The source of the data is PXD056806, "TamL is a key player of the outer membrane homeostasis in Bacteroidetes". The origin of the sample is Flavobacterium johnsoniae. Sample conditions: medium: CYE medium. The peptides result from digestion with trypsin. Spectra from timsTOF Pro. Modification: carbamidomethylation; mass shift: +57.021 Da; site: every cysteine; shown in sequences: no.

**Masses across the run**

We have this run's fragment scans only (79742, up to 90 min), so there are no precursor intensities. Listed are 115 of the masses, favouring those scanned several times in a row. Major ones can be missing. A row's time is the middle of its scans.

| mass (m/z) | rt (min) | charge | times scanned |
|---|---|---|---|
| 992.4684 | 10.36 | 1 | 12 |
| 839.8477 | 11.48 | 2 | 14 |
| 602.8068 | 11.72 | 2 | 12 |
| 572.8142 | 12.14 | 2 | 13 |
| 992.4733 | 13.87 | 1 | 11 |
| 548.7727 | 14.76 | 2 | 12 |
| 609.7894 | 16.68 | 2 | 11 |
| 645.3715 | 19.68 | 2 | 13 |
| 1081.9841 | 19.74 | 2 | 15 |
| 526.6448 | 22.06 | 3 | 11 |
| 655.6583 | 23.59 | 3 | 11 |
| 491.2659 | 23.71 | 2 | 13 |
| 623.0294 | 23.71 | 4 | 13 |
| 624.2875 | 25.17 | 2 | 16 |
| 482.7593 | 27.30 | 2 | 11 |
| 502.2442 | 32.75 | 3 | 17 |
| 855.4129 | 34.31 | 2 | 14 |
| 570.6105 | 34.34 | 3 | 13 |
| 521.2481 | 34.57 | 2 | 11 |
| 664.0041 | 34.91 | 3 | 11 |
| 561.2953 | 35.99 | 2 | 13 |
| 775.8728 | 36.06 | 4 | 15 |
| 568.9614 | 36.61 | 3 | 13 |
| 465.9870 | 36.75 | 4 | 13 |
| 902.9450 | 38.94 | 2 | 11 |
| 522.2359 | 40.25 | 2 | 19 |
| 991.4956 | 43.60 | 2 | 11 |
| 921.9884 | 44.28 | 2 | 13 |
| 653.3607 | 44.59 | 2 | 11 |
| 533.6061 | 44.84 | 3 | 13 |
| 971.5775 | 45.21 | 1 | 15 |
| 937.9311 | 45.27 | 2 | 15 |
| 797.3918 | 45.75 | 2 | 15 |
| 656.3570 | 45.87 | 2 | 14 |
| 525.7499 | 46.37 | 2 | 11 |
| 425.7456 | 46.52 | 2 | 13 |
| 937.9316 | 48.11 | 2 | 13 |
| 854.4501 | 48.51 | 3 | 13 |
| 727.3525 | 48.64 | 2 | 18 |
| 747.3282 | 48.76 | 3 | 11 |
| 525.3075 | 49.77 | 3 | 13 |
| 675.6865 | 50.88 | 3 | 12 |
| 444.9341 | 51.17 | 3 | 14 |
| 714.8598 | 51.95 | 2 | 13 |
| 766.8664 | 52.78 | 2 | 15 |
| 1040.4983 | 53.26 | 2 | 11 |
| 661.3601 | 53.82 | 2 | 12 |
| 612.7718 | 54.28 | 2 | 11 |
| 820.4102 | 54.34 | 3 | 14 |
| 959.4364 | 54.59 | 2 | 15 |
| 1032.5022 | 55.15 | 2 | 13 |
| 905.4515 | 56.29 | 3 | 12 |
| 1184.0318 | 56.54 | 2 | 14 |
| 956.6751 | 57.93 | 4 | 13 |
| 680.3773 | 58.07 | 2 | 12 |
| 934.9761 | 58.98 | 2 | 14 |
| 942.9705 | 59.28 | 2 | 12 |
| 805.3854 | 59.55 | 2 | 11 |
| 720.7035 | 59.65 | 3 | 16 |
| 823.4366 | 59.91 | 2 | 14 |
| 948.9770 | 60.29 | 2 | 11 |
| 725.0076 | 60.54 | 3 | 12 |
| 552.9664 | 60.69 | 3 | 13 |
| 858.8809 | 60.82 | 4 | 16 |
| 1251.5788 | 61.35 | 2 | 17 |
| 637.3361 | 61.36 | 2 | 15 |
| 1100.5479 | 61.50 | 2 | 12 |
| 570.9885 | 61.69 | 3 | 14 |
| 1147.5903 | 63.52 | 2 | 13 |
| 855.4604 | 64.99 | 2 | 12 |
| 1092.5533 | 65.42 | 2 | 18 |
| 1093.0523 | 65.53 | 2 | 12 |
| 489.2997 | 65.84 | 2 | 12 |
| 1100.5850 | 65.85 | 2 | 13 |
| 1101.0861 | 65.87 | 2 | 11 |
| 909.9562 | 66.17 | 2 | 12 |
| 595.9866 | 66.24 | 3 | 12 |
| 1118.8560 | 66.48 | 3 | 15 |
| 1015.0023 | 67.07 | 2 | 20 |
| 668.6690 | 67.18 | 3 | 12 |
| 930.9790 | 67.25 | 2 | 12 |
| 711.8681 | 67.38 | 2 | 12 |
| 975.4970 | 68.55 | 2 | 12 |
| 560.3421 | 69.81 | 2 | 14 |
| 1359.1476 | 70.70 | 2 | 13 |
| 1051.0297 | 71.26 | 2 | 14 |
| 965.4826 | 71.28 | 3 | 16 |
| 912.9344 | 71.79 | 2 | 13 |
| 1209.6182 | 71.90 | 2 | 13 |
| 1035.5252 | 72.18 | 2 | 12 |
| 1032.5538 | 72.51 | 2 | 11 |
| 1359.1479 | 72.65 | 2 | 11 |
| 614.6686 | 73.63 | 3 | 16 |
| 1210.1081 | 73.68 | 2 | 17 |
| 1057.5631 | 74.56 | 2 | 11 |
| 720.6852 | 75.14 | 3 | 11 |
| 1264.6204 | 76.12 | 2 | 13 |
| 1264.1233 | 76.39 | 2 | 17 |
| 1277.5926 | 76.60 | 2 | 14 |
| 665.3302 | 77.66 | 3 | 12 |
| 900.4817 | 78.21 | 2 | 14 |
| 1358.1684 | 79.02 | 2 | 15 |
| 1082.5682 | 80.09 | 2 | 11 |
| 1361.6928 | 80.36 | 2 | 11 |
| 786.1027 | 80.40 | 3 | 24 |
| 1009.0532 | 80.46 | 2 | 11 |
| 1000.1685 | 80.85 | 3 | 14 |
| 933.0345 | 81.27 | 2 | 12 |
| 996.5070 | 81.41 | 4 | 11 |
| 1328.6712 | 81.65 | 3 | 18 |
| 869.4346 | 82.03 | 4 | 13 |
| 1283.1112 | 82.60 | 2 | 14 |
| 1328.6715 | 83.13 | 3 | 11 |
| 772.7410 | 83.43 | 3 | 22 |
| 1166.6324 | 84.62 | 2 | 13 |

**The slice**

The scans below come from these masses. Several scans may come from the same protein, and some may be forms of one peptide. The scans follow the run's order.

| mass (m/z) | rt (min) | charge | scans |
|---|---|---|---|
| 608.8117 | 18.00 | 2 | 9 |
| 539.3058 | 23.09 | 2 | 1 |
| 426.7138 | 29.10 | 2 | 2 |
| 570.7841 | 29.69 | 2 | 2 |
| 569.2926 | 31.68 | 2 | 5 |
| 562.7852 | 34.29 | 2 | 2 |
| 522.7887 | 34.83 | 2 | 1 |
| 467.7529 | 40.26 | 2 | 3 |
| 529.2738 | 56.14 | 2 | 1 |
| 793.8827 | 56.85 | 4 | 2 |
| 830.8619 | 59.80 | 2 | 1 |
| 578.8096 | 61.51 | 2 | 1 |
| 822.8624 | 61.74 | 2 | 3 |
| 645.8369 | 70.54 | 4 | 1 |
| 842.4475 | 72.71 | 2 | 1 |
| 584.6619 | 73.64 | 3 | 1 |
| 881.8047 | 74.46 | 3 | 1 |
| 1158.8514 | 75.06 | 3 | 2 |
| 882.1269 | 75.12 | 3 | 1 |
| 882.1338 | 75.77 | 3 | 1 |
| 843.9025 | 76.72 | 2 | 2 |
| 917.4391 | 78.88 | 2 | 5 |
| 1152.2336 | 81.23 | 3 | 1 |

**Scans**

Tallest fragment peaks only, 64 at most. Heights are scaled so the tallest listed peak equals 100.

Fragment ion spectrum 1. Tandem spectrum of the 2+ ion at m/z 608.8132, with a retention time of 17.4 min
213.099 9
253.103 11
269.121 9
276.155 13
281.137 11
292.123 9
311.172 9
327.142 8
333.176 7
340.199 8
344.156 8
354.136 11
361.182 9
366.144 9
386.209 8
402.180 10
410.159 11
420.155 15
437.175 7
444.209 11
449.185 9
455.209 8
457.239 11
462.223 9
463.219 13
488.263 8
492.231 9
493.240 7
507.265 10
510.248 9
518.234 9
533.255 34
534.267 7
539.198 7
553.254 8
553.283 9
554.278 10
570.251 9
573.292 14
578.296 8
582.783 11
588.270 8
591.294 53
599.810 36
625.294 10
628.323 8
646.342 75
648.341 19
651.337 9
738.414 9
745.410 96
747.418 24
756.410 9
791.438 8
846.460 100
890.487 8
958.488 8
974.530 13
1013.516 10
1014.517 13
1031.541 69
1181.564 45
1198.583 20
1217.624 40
Marked peaks:
276.155 → y2
333.176 → y3
462.223 → y4
533.255 → y5
646.342 → y6
745.410 → y7
846.460 → y8
974.530 → y9
1031.541 → y10
573.292 → y11^2
444.209 → y4-18
628.323 → y6-18
1013.516 → y10-18
1014.517 → y10-17
507.265 → y10-18^2
354.136 → b4-17
553.283 → b6-18
599.810 → parent-18^2
Peptide: ANGQTVLAEGEK (near certain)
Protein: Aminopeptidase N-like protein (Fjoh_1773, A5FJ10)

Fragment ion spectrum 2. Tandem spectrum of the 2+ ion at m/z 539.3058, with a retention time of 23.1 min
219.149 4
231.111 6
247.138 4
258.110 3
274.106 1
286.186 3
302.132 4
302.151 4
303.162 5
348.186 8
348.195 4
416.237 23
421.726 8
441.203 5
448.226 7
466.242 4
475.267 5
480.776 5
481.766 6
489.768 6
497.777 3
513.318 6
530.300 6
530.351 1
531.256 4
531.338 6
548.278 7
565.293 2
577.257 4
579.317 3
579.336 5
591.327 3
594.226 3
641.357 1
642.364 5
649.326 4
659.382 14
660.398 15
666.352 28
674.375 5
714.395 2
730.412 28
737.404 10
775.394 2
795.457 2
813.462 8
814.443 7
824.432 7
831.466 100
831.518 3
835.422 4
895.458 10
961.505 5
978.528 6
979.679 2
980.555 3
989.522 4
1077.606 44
Marked peaks:
530.351 → y4
659.382 → y5
730.412 → y6
831.466 → y7
416.237 → y7^2
978.528 → y8
489.768 → y8^2
348.195 → b3
548.278 → b5
775.394 → b7
286.186 → y2-17
513.318 → y4-17
642.364 → y5-17
813.462 → y7-18
814.443 → y7-17
961.505 → y8-17
480.776 → y8-18^2
219.149 → a2
530.300 → parent-18^2
1077.606 → parent
302.132 → TAE internal
Peptide: VFTAEQVKR (near certain)
Protein: Aminopeptidase N-like protein (Fjoh_1773, A5FJ10)

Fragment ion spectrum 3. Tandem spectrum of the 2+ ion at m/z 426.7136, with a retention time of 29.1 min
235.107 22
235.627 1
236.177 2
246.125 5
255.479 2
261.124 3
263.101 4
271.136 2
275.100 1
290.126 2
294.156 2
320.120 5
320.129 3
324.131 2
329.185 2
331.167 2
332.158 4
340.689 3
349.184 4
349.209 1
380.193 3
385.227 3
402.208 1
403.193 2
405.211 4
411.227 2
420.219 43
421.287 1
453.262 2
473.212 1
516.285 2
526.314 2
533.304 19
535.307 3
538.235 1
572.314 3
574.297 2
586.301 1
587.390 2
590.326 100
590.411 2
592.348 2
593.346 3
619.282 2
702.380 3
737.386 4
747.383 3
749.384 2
Marked peaks:
349.184 → y3
420.219 → y4
533.304 → y5
590.326 → y6
737.386 → y7
263.101 → b2
320.120 → b3
331.167 → y3-18
332.158 → y3-17
402.208 → y4-18
403.193 → y4-17
516.285 → y5-17
572.314 → y6-18
235.107 → a2
Peptide: DFGIASSR (near certain)
Protein: Aminopeptidase N-like protein (Fjoh_1773, A5FJ10)

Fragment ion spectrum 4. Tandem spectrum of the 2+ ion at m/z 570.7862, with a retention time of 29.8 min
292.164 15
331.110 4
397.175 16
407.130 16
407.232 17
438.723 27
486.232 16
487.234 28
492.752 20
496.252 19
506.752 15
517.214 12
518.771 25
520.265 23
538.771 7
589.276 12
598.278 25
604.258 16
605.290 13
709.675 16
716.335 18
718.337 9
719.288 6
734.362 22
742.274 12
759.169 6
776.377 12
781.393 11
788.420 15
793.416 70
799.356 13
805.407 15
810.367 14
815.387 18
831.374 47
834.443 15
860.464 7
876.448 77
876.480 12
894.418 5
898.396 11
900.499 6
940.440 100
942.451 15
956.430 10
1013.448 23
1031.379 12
Marked peaks:
407.232 → y3
793.416 → y7
940.440 → y8
520.265 → y9^2
776.377 → y7-17
876.448 → y8-64
716.335 → b7-18
Peptide: TVM[Oxidation]AESVYPK (very likely)
Protein: Aminopeptidase N-like protein (Fjoh_1773, A5FJ10)

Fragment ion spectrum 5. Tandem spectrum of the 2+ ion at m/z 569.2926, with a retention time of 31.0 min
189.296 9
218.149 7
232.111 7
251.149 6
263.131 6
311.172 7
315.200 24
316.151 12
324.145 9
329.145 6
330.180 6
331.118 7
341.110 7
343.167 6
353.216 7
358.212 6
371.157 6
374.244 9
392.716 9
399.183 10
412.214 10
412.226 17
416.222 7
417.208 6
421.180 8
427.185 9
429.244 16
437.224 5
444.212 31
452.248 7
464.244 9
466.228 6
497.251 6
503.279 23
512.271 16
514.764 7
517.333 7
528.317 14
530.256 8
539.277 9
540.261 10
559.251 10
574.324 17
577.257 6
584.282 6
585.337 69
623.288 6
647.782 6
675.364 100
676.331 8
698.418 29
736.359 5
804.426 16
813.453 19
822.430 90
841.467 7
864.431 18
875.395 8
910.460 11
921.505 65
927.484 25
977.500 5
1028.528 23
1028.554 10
Marked peaks:
374.244 → y3
503.279 → y4
574.324 → y5
675.364 → y6
822.430 → y7
921.505 → y8
316.151 → b3
804.426 → y7-18
452.248 → y8-18^2
875.395 → b8-17
329.145 → AEQ internal
Peptide: SEVFTAEQVK (near certain)
Protein: Aminopeptidase N-like protein (Fjoh_1773, A5FJ10)

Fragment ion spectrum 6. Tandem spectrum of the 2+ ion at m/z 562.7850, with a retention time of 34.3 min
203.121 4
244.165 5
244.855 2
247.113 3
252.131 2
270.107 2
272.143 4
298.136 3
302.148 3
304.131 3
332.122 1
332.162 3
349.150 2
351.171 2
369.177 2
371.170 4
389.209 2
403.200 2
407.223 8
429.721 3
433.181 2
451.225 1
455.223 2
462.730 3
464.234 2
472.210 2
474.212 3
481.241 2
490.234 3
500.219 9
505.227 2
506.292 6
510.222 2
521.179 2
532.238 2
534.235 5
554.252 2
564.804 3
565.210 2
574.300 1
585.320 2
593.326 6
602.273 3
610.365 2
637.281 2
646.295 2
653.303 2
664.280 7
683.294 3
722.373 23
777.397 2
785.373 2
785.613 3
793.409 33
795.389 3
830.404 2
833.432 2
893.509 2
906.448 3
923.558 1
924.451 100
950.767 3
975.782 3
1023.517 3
Compared with scan 4, this peptide measures about 16.00 Da lighter. The peaks in common include scan 4's y3 and y7. Moved by the same mass: that scan's y8 to 924.451.
Marked peaks:
244.165 → y2
407.223 → y3
506.292 → y4
593.326 → y5
722.373 → y6
793.409 → y7
924.451 → y8
462.730 → y8^2
1023.517 → y9
332.162 → b3
403.200 → b4
532.238 → b5
906.448 → y8-18
Peptide: TVMAESVYPK (near certain)
Protein: Aminopeptidase N-like protein (Fjoh_1773, A5FJ10)

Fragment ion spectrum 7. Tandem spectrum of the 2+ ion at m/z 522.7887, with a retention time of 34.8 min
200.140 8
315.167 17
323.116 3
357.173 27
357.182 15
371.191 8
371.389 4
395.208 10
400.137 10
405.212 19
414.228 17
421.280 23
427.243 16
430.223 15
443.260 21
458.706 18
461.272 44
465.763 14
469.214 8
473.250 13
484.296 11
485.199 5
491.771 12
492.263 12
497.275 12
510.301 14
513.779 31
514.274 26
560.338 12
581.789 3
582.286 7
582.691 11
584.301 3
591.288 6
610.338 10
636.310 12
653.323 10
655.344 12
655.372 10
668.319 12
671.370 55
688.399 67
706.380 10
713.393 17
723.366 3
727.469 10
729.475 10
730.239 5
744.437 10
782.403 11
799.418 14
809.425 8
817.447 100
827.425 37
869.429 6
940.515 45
Marked peaks:
461.272 → y4
560.338 → y5
688.399 → y6
817.447 → y7
465.763 → y8^2
357.173 → b3
584.301 → b5
827.425 → b7
315.167 → y3-18
443.260 → y4-18
671.370 → y6-17
799.418 → y7-18
809.425 → b7-18
405.212 → b7-18^2
200.140 → a2
513.779 → parent-18^2
514.274 → parent-17^2
371.191 → IEQ internal
Peptide: NIEQVKDAK (near certain)
Protein: Aminopeptidase N-like protein (Fjoh_1773, A5FJ10)

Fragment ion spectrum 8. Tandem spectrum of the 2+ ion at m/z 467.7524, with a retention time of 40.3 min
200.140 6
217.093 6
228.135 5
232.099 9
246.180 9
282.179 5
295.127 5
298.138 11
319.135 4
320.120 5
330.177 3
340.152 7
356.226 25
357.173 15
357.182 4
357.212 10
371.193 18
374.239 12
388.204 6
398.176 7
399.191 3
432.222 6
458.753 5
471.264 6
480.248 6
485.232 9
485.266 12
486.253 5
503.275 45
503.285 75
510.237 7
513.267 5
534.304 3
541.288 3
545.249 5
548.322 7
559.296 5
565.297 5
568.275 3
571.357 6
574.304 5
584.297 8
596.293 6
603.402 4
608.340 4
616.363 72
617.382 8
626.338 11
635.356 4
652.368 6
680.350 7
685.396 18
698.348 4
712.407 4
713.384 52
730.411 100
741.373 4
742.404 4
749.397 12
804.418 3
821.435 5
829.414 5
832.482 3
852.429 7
Marked peaks:
246.180 → y2
374.239 → y3
503.285 → y4
616.363 → y5
730.411 → y6
319.135 → b3
432.222 → b4
356.226 → y3-18
357.212 → y3-17
485.266 → y4-18
486.253 → y4-17
713.384 → y6-17
458.753 → parent-18^2
200.140 → NI-28 internal
228.135 → NI internal
357.173 → NIE internal
371.193 → IEQ internal
485.232 → NIEQ internal
Peptide: GFNIEQVK (near certain)
Protein: Aminopeptidase N-like protein (Fjoh_1773, A5FJ10)

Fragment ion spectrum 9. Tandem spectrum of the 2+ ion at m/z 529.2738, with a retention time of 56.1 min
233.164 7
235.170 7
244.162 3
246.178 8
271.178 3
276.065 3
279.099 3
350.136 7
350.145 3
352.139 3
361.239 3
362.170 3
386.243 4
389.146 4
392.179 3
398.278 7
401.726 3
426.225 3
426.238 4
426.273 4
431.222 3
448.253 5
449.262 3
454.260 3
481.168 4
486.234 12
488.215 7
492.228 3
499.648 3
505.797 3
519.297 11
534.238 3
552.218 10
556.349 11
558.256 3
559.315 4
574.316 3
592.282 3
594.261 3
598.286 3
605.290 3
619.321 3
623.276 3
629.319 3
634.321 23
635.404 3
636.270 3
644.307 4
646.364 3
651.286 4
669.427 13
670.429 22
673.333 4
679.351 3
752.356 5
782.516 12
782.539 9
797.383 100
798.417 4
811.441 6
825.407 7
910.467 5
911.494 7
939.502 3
Marked peaks:
246.178 → y2
448.253 → y4
519.297 → y5
634.321 → y6
797.383 → y7
910.467 → y8
592.282 → b5-18
233.164 → a2
350.136 → YDA internal
389.146 → DAMA internal
392.179 → IYD internal
Peptide: FIYDAMAVK (near certain)
Protein: Aminopeptidase N-like protein (Fjoh_1773, A5FJ10)

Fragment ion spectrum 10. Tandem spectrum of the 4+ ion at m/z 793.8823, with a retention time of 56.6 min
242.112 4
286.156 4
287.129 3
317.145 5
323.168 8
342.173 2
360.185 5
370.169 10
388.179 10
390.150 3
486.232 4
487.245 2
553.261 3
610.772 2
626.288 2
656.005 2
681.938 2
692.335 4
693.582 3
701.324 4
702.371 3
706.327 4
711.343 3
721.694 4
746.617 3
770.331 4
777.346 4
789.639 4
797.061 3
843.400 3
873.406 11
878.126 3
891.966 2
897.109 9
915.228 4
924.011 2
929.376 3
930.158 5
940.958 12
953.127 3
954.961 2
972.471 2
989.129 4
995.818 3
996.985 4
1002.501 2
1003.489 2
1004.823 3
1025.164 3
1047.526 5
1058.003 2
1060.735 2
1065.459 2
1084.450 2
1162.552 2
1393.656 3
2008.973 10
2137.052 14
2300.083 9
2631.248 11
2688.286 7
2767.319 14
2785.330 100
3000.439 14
Marked peaks:
706.327 → y6
1047.526 → y9
1162.552 → y10
702.371 → y12^2
940.958 → y16^2
2008.973 → y17
2137.052 → y18
2300.083 → y19
2631.248 → y22
2688.286 → y23
2785.330 → y24
3000.439 → y27
317.145 → b4
388.179 → b5
873.406 → b10
2767.319 → y24-18
242.112 → b3-18
370.169 → b5-18
692.335 → b9-18
996.985 → b19-18^2
360.185 → a5
323.168 → APGP internal
486.232 → PGPAY internal
Peptide: TASGAPGPAYYQQQADYKIDVELDDKNSK (very likely)
Protein: Aminopeptidase N-like protein (Fjoh_1773, A5FJ10)

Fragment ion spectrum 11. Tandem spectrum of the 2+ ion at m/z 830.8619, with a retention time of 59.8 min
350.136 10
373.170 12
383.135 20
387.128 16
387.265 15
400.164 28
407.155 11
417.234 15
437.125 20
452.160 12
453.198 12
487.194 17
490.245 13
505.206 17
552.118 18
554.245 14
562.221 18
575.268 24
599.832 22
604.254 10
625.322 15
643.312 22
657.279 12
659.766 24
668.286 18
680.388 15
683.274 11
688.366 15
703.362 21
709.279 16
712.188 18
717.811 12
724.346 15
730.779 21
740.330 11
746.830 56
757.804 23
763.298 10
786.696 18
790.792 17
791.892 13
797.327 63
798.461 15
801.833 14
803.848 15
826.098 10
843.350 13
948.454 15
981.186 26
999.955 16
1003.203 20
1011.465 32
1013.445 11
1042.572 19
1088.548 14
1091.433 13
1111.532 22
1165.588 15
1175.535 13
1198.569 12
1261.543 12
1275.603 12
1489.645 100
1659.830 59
Marked peaks:
453.198 → y3
554.245 → y4
683.274 → y5
797.327 → y6
1011.465 → y8
1261.543 → y10
1489.645 → y12
400.164 → b4
487.194 → b5
490.245 → y4-64
383.135 → b4-17
Peptide: GNPMSYTINETMM[Oxidation]R (toss-up) / GNPMSYTINETM[Oxidation]MR (toss-up)
Protein: Aminopeptidase N-like protein (Fjoh_1773, A5FJ10)

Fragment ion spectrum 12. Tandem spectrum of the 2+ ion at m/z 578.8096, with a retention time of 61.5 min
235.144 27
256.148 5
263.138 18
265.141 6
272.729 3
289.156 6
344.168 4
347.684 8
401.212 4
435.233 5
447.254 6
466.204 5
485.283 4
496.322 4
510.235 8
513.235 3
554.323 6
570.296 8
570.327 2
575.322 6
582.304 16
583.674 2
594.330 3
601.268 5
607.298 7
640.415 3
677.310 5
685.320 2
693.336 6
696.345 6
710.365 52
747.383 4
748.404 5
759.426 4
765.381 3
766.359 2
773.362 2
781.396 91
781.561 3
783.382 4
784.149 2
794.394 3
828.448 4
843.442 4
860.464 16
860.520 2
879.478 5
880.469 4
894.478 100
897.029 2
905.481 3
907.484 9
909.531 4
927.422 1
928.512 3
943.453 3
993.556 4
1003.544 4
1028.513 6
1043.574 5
Marked peaks:
435.233 → y3
582.304 → y4
710.365 → y5
781.396 → y6
894.478 → y7
993.556 → y8
263.138 → b2
447.254 → b4
575.322 → b5
693.336 → y5-17
235.144 → a2
570.296 → parent-17^2
510.235 → AQFY internal
Peptide: YVIAQFYPR (near certain)
Protein: Aminopeptidase N-like protein (Fjoh_1773, A5FJ10)

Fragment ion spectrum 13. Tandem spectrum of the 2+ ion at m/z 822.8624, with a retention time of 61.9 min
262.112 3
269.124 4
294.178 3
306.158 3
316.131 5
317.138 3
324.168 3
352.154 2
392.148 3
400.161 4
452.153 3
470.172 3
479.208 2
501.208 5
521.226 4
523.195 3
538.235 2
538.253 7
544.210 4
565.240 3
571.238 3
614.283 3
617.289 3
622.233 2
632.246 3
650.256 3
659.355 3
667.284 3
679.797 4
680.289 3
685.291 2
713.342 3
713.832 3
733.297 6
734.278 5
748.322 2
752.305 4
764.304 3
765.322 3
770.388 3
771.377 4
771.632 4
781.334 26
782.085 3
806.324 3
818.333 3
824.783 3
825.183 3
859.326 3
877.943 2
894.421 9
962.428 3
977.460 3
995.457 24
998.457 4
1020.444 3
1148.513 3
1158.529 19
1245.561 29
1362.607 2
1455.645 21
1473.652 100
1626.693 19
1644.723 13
Marked peaks:
306.158 → y2
538.253 → y4
667.284 → y5
781.334 → y6
894.421 → y7
995.457 → y8
1158.529 → y9
1245.561 → y10
1473.652 → y12
269.124 → b3
400.161 → b4
650.256 → b6
521.226 → y4-17
764.304 → y6-17
977.460 → y8-18
614.283 → y10-18^2
679.797 → y11-18^2
680.289 → y11-17^2
1455.645 → y12-18
470.172 → b5-17
632.246 → b6-18
733.297 → b7-18
734.278 → b7-17
1644.723 → parent
316.131 → PMS internal
Peptide: GNPMSYTINETMMR (near certain)
Protein: Aminopeptidase N-like protein (Fjoh_1773, A5FJ10)

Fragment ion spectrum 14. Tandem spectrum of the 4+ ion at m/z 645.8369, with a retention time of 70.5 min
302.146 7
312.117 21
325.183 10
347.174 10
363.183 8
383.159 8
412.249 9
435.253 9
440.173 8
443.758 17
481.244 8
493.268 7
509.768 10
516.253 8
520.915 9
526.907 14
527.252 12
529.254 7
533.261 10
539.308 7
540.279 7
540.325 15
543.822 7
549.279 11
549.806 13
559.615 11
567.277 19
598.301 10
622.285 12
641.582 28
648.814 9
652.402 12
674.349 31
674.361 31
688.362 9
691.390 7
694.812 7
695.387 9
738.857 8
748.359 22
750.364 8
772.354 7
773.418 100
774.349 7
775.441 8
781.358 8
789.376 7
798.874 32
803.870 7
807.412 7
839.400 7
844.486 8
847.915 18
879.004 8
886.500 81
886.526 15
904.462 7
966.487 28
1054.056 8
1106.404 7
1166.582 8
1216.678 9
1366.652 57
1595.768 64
Marked peaks:
363.183 → y3
567.277 → y5
966.487 → y9
1166.582 → y11
1366.652 → y13
1595.768 → y15
847.915 → y16^2
904.462 → y17^2
674.349 → b6
773.418 → b7
886.500 → b8
443.758 → b8^2
543.822 → b10^2
738.857 → y14-18^2
789.376 → y15-18^2
839.400 → y16-17^2
641.582 → parent-17^4
Peptide: SFDKPVVIVTQAEAEAAEKGFSEK (very likely)
Protein: Aminopeptidase N-like protein (Fjoh_1773, A5FJ10)

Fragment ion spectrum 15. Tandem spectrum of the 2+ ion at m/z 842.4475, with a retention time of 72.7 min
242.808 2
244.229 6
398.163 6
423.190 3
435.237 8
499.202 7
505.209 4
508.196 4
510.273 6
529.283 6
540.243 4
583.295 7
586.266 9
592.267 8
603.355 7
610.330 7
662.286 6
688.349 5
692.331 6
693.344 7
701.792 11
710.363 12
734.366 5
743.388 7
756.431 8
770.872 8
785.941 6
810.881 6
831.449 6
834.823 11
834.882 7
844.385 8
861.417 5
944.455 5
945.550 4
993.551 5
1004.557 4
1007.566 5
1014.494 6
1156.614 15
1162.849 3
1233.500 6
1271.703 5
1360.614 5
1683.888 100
Against scan 12, this peptide measures about 527.28 Da heavier. Shared peaks include that scan's y3, y5 and y8.
Marked peaks:
435.237 → y3
710.363 → y5
993.551 → y8
1156.614 → y9
756.431 → y12^2
693.344 → y5-17
398.163 → b4-17
510.273 → b5-18
1683.888 → parent
Peptide: DGNKLYVIAQFYPR (very likely)
Protein: Aminopeptidase N-like protein (Fjoh_1773, A5FJ10)

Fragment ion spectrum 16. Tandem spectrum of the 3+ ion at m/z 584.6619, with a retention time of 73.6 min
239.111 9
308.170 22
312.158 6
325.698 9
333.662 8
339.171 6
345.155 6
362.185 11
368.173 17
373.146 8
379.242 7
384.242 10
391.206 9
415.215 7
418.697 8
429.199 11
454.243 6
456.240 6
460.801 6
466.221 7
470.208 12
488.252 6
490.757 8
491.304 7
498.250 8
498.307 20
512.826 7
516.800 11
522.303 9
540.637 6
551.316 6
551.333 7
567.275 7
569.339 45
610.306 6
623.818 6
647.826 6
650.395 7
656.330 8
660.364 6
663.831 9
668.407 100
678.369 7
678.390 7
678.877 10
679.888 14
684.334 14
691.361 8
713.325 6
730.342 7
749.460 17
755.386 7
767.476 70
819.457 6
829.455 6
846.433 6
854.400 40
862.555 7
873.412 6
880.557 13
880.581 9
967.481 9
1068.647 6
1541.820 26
Marked peaks:
498.307 → y4
569.339 → y5
668.407 → y6
767.476 → y7
384.242 → y7^2
880.557 → y8
491.304 → y9^2
1068.647 → y10
1541.820 → y14
454.243 → b4
684.334 → b6
551.333 → y5-18
650.395 → y6-18
325.698 → y6-18^2
749.460 → y7-18
862.555 → y8-18
819.457 → y15-17^2
854.400 → b8-18
967.481 → b9-18
239.111 → HT internal
308.170 → VAH internal
Peptide: PLWGETSTLVVAHTLK (near certain)
Protein: Aminopeptidase N-like protein (Fjoh_1773, A5FJ10)

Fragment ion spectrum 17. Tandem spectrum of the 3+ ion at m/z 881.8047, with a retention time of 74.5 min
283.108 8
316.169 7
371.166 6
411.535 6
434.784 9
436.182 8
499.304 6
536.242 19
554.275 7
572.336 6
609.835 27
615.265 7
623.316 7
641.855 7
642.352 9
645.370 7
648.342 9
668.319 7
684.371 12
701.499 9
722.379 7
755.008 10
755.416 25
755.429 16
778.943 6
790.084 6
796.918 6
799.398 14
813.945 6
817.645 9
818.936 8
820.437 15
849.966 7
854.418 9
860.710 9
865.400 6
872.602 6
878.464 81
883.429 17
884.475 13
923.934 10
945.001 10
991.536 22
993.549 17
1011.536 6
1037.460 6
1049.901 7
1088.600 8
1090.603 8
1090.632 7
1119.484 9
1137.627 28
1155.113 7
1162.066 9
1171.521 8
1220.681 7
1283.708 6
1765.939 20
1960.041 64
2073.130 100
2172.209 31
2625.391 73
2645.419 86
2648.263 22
Compared with scan 1, this peptide measures about 1426.78 Da heavier. Shifted by that mass: that scan's y5 to 1960.041 (y18 here), y6 to 2073.130 (y19 here), y7 to 2172.209 (y20 here).
Marked peaks:
668.319 → y6
878.464 → y8
991.536 → y9
1090.603 → y10
609.835 → y11^2
945.001 → y17^2
1960.041 → y18
2073.130 → y19
2172.209 → y20
371.166 → b4
684.371 → b7
755.416 → b8
1765.939 → b17
1155.113 → b22^2
778.943 → y14-17^2
1220.681 → y23-18^2
Peptide: ANGQTVLAEGEKINQVLPLEGFSTK (very likely)
Protein: Aminopeptidase N-like protein (Fjoh_1773, A5FJ10)

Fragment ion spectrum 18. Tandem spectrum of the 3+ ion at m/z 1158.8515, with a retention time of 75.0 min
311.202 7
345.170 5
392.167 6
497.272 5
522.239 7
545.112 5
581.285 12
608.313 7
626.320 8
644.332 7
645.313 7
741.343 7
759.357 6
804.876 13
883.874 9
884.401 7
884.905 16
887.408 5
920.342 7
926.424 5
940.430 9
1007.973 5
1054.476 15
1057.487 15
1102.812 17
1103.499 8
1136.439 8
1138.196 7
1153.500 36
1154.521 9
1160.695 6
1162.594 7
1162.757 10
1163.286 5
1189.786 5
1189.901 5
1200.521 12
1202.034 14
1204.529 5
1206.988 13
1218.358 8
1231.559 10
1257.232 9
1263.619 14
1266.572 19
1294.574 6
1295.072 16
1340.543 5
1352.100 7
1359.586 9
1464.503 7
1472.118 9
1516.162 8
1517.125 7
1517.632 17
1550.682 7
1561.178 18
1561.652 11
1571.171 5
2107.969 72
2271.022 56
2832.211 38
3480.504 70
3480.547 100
Marked peaks:
940.430 → y16^2
2107.969 → y18
1054.476 → y18^2
2271.022 → y19
1200.521 → y20^2
1294.574 → y22^2
1516.162 → y26^2
644.332 → b7
759.357 → b8
887.408 → b9
1204.529 → b12
645.313 → y12-17^2
1472.118 → y25-17^2
1550.682 → y27-18^2
497.272 → b6-18
626.320 → b7-18
741.343 → b8-18
926.424 → b10-18
1561.652 → b28-18^2
392.167 → YPM internal
1295.072 → y22^2+i
Peptide: AVSVSAEDQGMEYPMICWNFGRPDENGVTSK (very likely)
Protein: Aminopeptidase N-like protein (Fjoh_1773, A5FJ10)

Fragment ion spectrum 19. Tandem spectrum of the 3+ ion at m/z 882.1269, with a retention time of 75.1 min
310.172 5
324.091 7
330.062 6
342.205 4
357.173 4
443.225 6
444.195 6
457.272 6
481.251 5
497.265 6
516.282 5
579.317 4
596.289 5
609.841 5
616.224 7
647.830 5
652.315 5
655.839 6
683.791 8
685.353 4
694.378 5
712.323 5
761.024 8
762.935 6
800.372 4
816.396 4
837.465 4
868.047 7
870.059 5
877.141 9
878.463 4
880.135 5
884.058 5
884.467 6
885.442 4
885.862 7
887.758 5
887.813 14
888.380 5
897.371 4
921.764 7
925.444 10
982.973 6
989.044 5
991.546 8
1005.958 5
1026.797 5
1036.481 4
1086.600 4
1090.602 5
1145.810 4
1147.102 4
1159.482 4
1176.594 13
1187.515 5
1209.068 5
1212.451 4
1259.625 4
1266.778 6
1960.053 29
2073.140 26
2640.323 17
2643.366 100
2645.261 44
Compared with scan 17, the neutral mass is about 0.97 Da heavier. The peaks in common include that scan's y8, y9, y10, y11^2, y18 and y19. Shifted by that mass: scan 17's b7 to 685.353.
Marked peaks:
878.463 → y8
991.546 → y9
1090.602 → y10
609.841 → y11^2
1960.053 → y18
2073.140 → y19
1086.600 → y20^2
685.353 → b7
885.442 → b9
989.044 → b19^2
925.444 → b10-17
647.830 → b13-18^2
1147.102 → b22-17^2
Peptide: AN[Deamidated]GQTVLAEGEKINQVLPLEGFSTK (likely) / ANGQ[Deamidated]TVLAEGEKINQVLPLEGFSTK (long shot)
Protein: Aminopeptidase N-like protein (Fjoh_1773, A5FJ10), if the peptide is right

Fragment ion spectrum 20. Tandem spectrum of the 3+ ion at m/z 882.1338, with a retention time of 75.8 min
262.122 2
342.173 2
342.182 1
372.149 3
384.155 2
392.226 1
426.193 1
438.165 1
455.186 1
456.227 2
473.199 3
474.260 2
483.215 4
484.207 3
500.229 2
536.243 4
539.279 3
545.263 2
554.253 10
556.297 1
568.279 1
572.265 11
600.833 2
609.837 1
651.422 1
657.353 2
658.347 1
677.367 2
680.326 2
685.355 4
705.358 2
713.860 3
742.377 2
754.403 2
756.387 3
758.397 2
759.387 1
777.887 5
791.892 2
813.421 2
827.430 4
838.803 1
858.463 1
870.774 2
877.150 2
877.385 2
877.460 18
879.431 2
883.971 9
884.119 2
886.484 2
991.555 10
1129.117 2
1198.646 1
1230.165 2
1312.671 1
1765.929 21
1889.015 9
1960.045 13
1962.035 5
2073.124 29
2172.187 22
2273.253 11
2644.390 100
Against scan 17, the neutral mass is about 0.99 Da heavier. The peaks in common include scan 17's y9, y11^2, y18, y19 and y20. Shifted by that mass: that scan's b4 to 372.149, b7 to 685.355, b8 to 756.387.
Marked peaks:
539.279 → y5
991.555 → y9
609.837 → y11^2
1889.015 → y17
1960.045 → y18
2073.124 → y19
2172.187 → y20
2273.253 → y21
372.149 → b4
473.199 → b5
572.265 → b6
685.355 → b7
756.387 → b8
1312.671 → b13
713.860 → b14^2
777.887 → b15^2
827.430 → b16^2
883.971 → b17^2
600.833 → y11-18^2
658.347 → y12-17^2
455.186 → b5-18
554.253 → b6-18
705.358 → b14-17^2
657.353 → a7
2644.390 → parent
Peptide: AN[Deamidated]GQTVLAEGEKINQVLPLEGFSTK (likely) / ANGQ[Deamidated]TVLAEGEKINQVLPLEGFSTK (long shot)
Protein: Aminopeptidase N-like protein (Fjoh_1773, A5FJ10)

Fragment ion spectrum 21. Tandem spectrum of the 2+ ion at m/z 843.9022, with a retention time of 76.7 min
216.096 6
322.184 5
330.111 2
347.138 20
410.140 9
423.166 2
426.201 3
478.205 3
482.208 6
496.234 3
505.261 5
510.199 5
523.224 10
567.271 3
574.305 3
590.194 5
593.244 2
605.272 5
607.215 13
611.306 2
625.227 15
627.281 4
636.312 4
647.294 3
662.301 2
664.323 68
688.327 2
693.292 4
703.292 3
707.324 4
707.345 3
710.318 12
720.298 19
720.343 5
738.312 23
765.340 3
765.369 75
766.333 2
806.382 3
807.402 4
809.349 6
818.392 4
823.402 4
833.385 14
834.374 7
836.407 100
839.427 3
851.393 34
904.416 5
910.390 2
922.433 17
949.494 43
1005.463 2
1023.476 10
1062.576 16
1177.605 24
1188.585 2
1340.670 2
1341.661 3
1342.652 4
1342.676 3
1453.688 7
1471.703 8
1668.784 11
Marked peaks:
322.184 → y2
567.271 → y4
664.323 → y5
765.369 → y6
836.407 → y7
949.494 → y8
1062.576 → y9
1177.605 → y10
1340.670 → y11
1471.703 → y12
216.096 → b2
347.138 → b3
510.199 → b4
625.227 → b5
738.312 → b6
851.393 → b7
922.433 → b8
1023.476 → b9
647.294 → y5-17
818.392 → y7-18
1453.688 → y12-18
330.111 → b3-17
607.215 → b5-18
720.298 → b6-18
833.385 → b7-18
834.374 → b7-17
904.416 → b8-18
1005.463 → b9-18
482.208 → a4
710.318 → a6
823.402 → a7
410.140 → MYD internal
423.166 → QMY internal
505.261 → YDLL internal
523.224 → MYDL internal
Peptide: SQMYDLLATPNMFR (near certain)
Protein: Aminopeptidase N-like protein (Fjoh_1773, A5FJ10)

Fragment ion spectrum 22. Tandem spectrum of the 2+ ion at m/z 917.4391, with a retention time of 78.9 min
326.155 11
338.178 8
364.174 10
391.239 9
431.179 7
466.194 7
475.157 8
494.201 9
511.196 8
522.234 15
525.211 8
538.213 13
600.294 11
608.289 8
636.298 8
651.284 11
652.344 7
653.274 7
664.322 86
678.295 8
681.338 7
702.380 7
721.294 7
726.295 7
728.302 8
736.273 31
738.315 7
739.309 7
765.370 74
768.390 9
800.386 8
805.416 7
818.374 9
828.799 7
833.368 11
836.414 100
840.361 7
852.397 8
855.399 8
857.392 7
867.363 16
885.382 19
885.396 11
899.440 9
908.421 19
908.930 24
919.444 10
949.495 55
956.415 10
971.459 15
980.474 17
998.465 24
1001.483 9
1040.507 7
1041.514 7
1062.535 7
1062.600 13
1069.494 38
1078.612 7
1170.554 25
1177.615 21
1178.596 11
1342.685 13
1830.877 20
Relative to scan 21, this peptide measures about 147.07 Da heavier. Shared peaks include scan 21's y5, y6, y7, y8 and y10. Moved by the same mass: scan 21's b3 to 494.201 (b4 here), b6 to 885.382 (b7 here), b7 to 998.465 (b8 here), b8 to 1069.494 (b9 here), b9 to 1170.554 (b10 here).
Marked peaks:
664.322 → y5
765.370 → y6
836.414 → y7
949.495 → y8
1177.615 → y10
800.386 → y13^2
494.201 → b4
885.382 → b7
998.465 → b8
1069.494 → b9
1170.554 → b10
867.363 → b7-18
857.392 → a7
1041.514 → a9
908.421 → parent-18^2
908.930 → parent-17^2
Peptide: FSQMYDLLATPNMFR (near certain)
Protein: Aminopeptidase N-like protein (Fjoh_1773, A5FJ10)

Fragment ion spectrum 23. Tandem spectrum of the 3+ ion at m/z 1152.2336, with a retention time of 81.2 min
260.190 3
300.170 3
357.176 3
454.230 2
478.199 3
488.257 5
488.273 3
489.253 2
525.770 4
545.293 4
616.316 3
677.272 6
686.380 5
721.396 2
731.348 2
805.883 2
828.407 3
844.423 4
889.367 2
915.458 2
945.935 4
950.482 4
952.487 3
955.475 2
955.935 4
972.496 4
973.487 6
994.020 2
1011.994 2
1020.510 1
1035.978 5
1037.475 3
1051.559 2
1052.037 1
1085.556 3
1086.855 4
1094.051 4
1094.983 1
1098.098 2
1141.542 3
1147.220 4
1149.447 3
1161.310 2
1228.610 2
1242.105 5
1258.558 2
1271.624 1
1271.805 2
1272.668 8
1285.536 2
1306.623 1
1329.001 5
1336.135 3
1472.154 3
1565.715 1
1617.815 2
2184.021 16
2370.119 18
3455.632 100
Marked peaks:
488.257 → y4
616.316 → y5
731.348 → y6
844.423 → y7
972.496 → y8
1085.556 → y9
1271.624 → y10
1052.037 → y17^2
686.380 → b7
950.482 → b9
2184.021 → b20
2370.119 → b21
357.176 → y6-18^2
955.475 → y8-17
454.230 → b5-18
Peptide: LTGAETITYSNNSPDTLEYLWIQLDQNQAR (very likely)
Protein: Aminopeptidase N-like protein (Fjoh_1773, A5FJ10)

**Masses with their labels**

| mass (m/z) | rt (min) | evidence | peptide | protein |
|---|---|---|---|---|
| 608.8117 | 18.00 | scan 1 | ANGQTVLAEGEK | Aminopeptidase N-like protein (A5FJ10) |
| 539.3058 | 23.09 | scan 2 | VFTAEQVKR | Aminopeptidase N-like protein (A5FJ10) |
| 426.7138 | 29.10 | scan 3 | DFGIASSR | Aminopeptidase N-like protein (A5FJ10) |
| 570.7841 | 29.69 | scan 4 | TVM[Oxidation]AESVYPK | Aminopeptidase N-like protein (A5FJ10) |
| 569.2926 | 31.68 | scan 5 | SEVFTAEQVK | Aminopeptidase N-like protein (A5FJ10) |
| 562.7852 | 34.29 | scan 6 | TVMAESVYPK | Aminopeptidase N-like protein (A5FJ10) |
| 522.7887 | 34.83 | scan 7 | NIEQVKDAK | Aminopeptidase N-like protein (A5FJ10) |
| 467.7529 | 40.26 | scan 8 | GFNIEQVK | Aminopeptidase N-like protein (A5FJ10) |
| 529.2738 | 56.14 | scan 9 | FIYDAMAVK | Aminopeptidase N-like protein (A5FJ10) |
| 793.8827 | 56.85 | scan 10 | TASGAPGPAYYQQQADYKIDVELDDKNSK | Aminopeptidase N-like protein (A5FJ10) |
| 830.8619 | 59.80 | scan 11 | GNPMSYTINETMM[Oxidation]R (site uncertain) | Aminopeptidase N-like protein (A5FJ10) |
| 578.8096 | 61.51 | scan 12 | YVIAQFYPR | Aminopeptidase N-like protein (A5FJ10) |
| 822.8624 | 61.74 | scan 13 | GNPMSYTINETMMR | Aminopeptidase N-like protein (A5FJ10) |
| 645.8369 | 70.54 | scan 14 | SFDKPVVIVTQAEAEAAEKGFSEK | Aminopeptidase N-like protein (A5FJ10) |
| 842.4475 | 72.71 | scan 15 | DGNKLYVIAQFYPR | Aminopeptidase N-like protein (A5FJ10) |
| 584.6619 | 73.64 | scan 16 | PLWGETSTLVVAHTLK | Aminopeptidase N-like protein (A5FJ10) |
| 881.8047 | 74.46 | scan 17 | ANGQTVLAEGEKINQVLPLEGFSTK | Aminopeptidase N-like protein (A5FJ10) |
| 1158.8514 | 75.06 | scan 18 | AVSVSAEDQGMEYPMICWNFGRPDENGVTSK | Aminopeptidase N-like protein (A5FJ10) |
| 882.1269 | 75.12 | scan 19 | AN[Deamidated]GQTVLAEGEKINQVLPLEGFSTK (uncertain) | Aminopeptidase N-like protein (A5FJ10), if the peptide is right |
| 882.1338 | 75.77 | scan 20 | AN[Deamidated]GQTVLAEGEKINQVLPLEGFSTK (site uncertain) | Aminopeptidase N-like protein (A5FJ10) |
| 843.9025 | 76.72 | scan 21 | SQMYDLLATPNMFR | Aminopeptidase N-like protein (A5FJ10) |
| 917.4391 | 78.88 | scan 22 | FSQMYDLLATPNMFR | Aminopeptidase N-like protein (A5FJ10) |
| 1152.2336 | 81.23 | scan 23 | LTGAETITYSNNSPDTLEYLWIQLDQNQAR | Aminopeptidase N-like protein (A5FJ10) |

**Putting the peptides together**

- Scans 1, 2, 3, 4, 5, 6, 7, 8, 9, 10, 11, 12, 13, 14, 15, 16, 17, 18, 20, 21, 22 and 23: 19 peptides of Aminopeptidase N-like protein (Fjoh_1773, A5FJ10). These scans cover residues 34-132, 141-165, 206-219, 269-279, 286-309, 322-329, 331-339, 344-353, 357-372 and 386-416 of its 745 residues. Scan 19 may belong here too.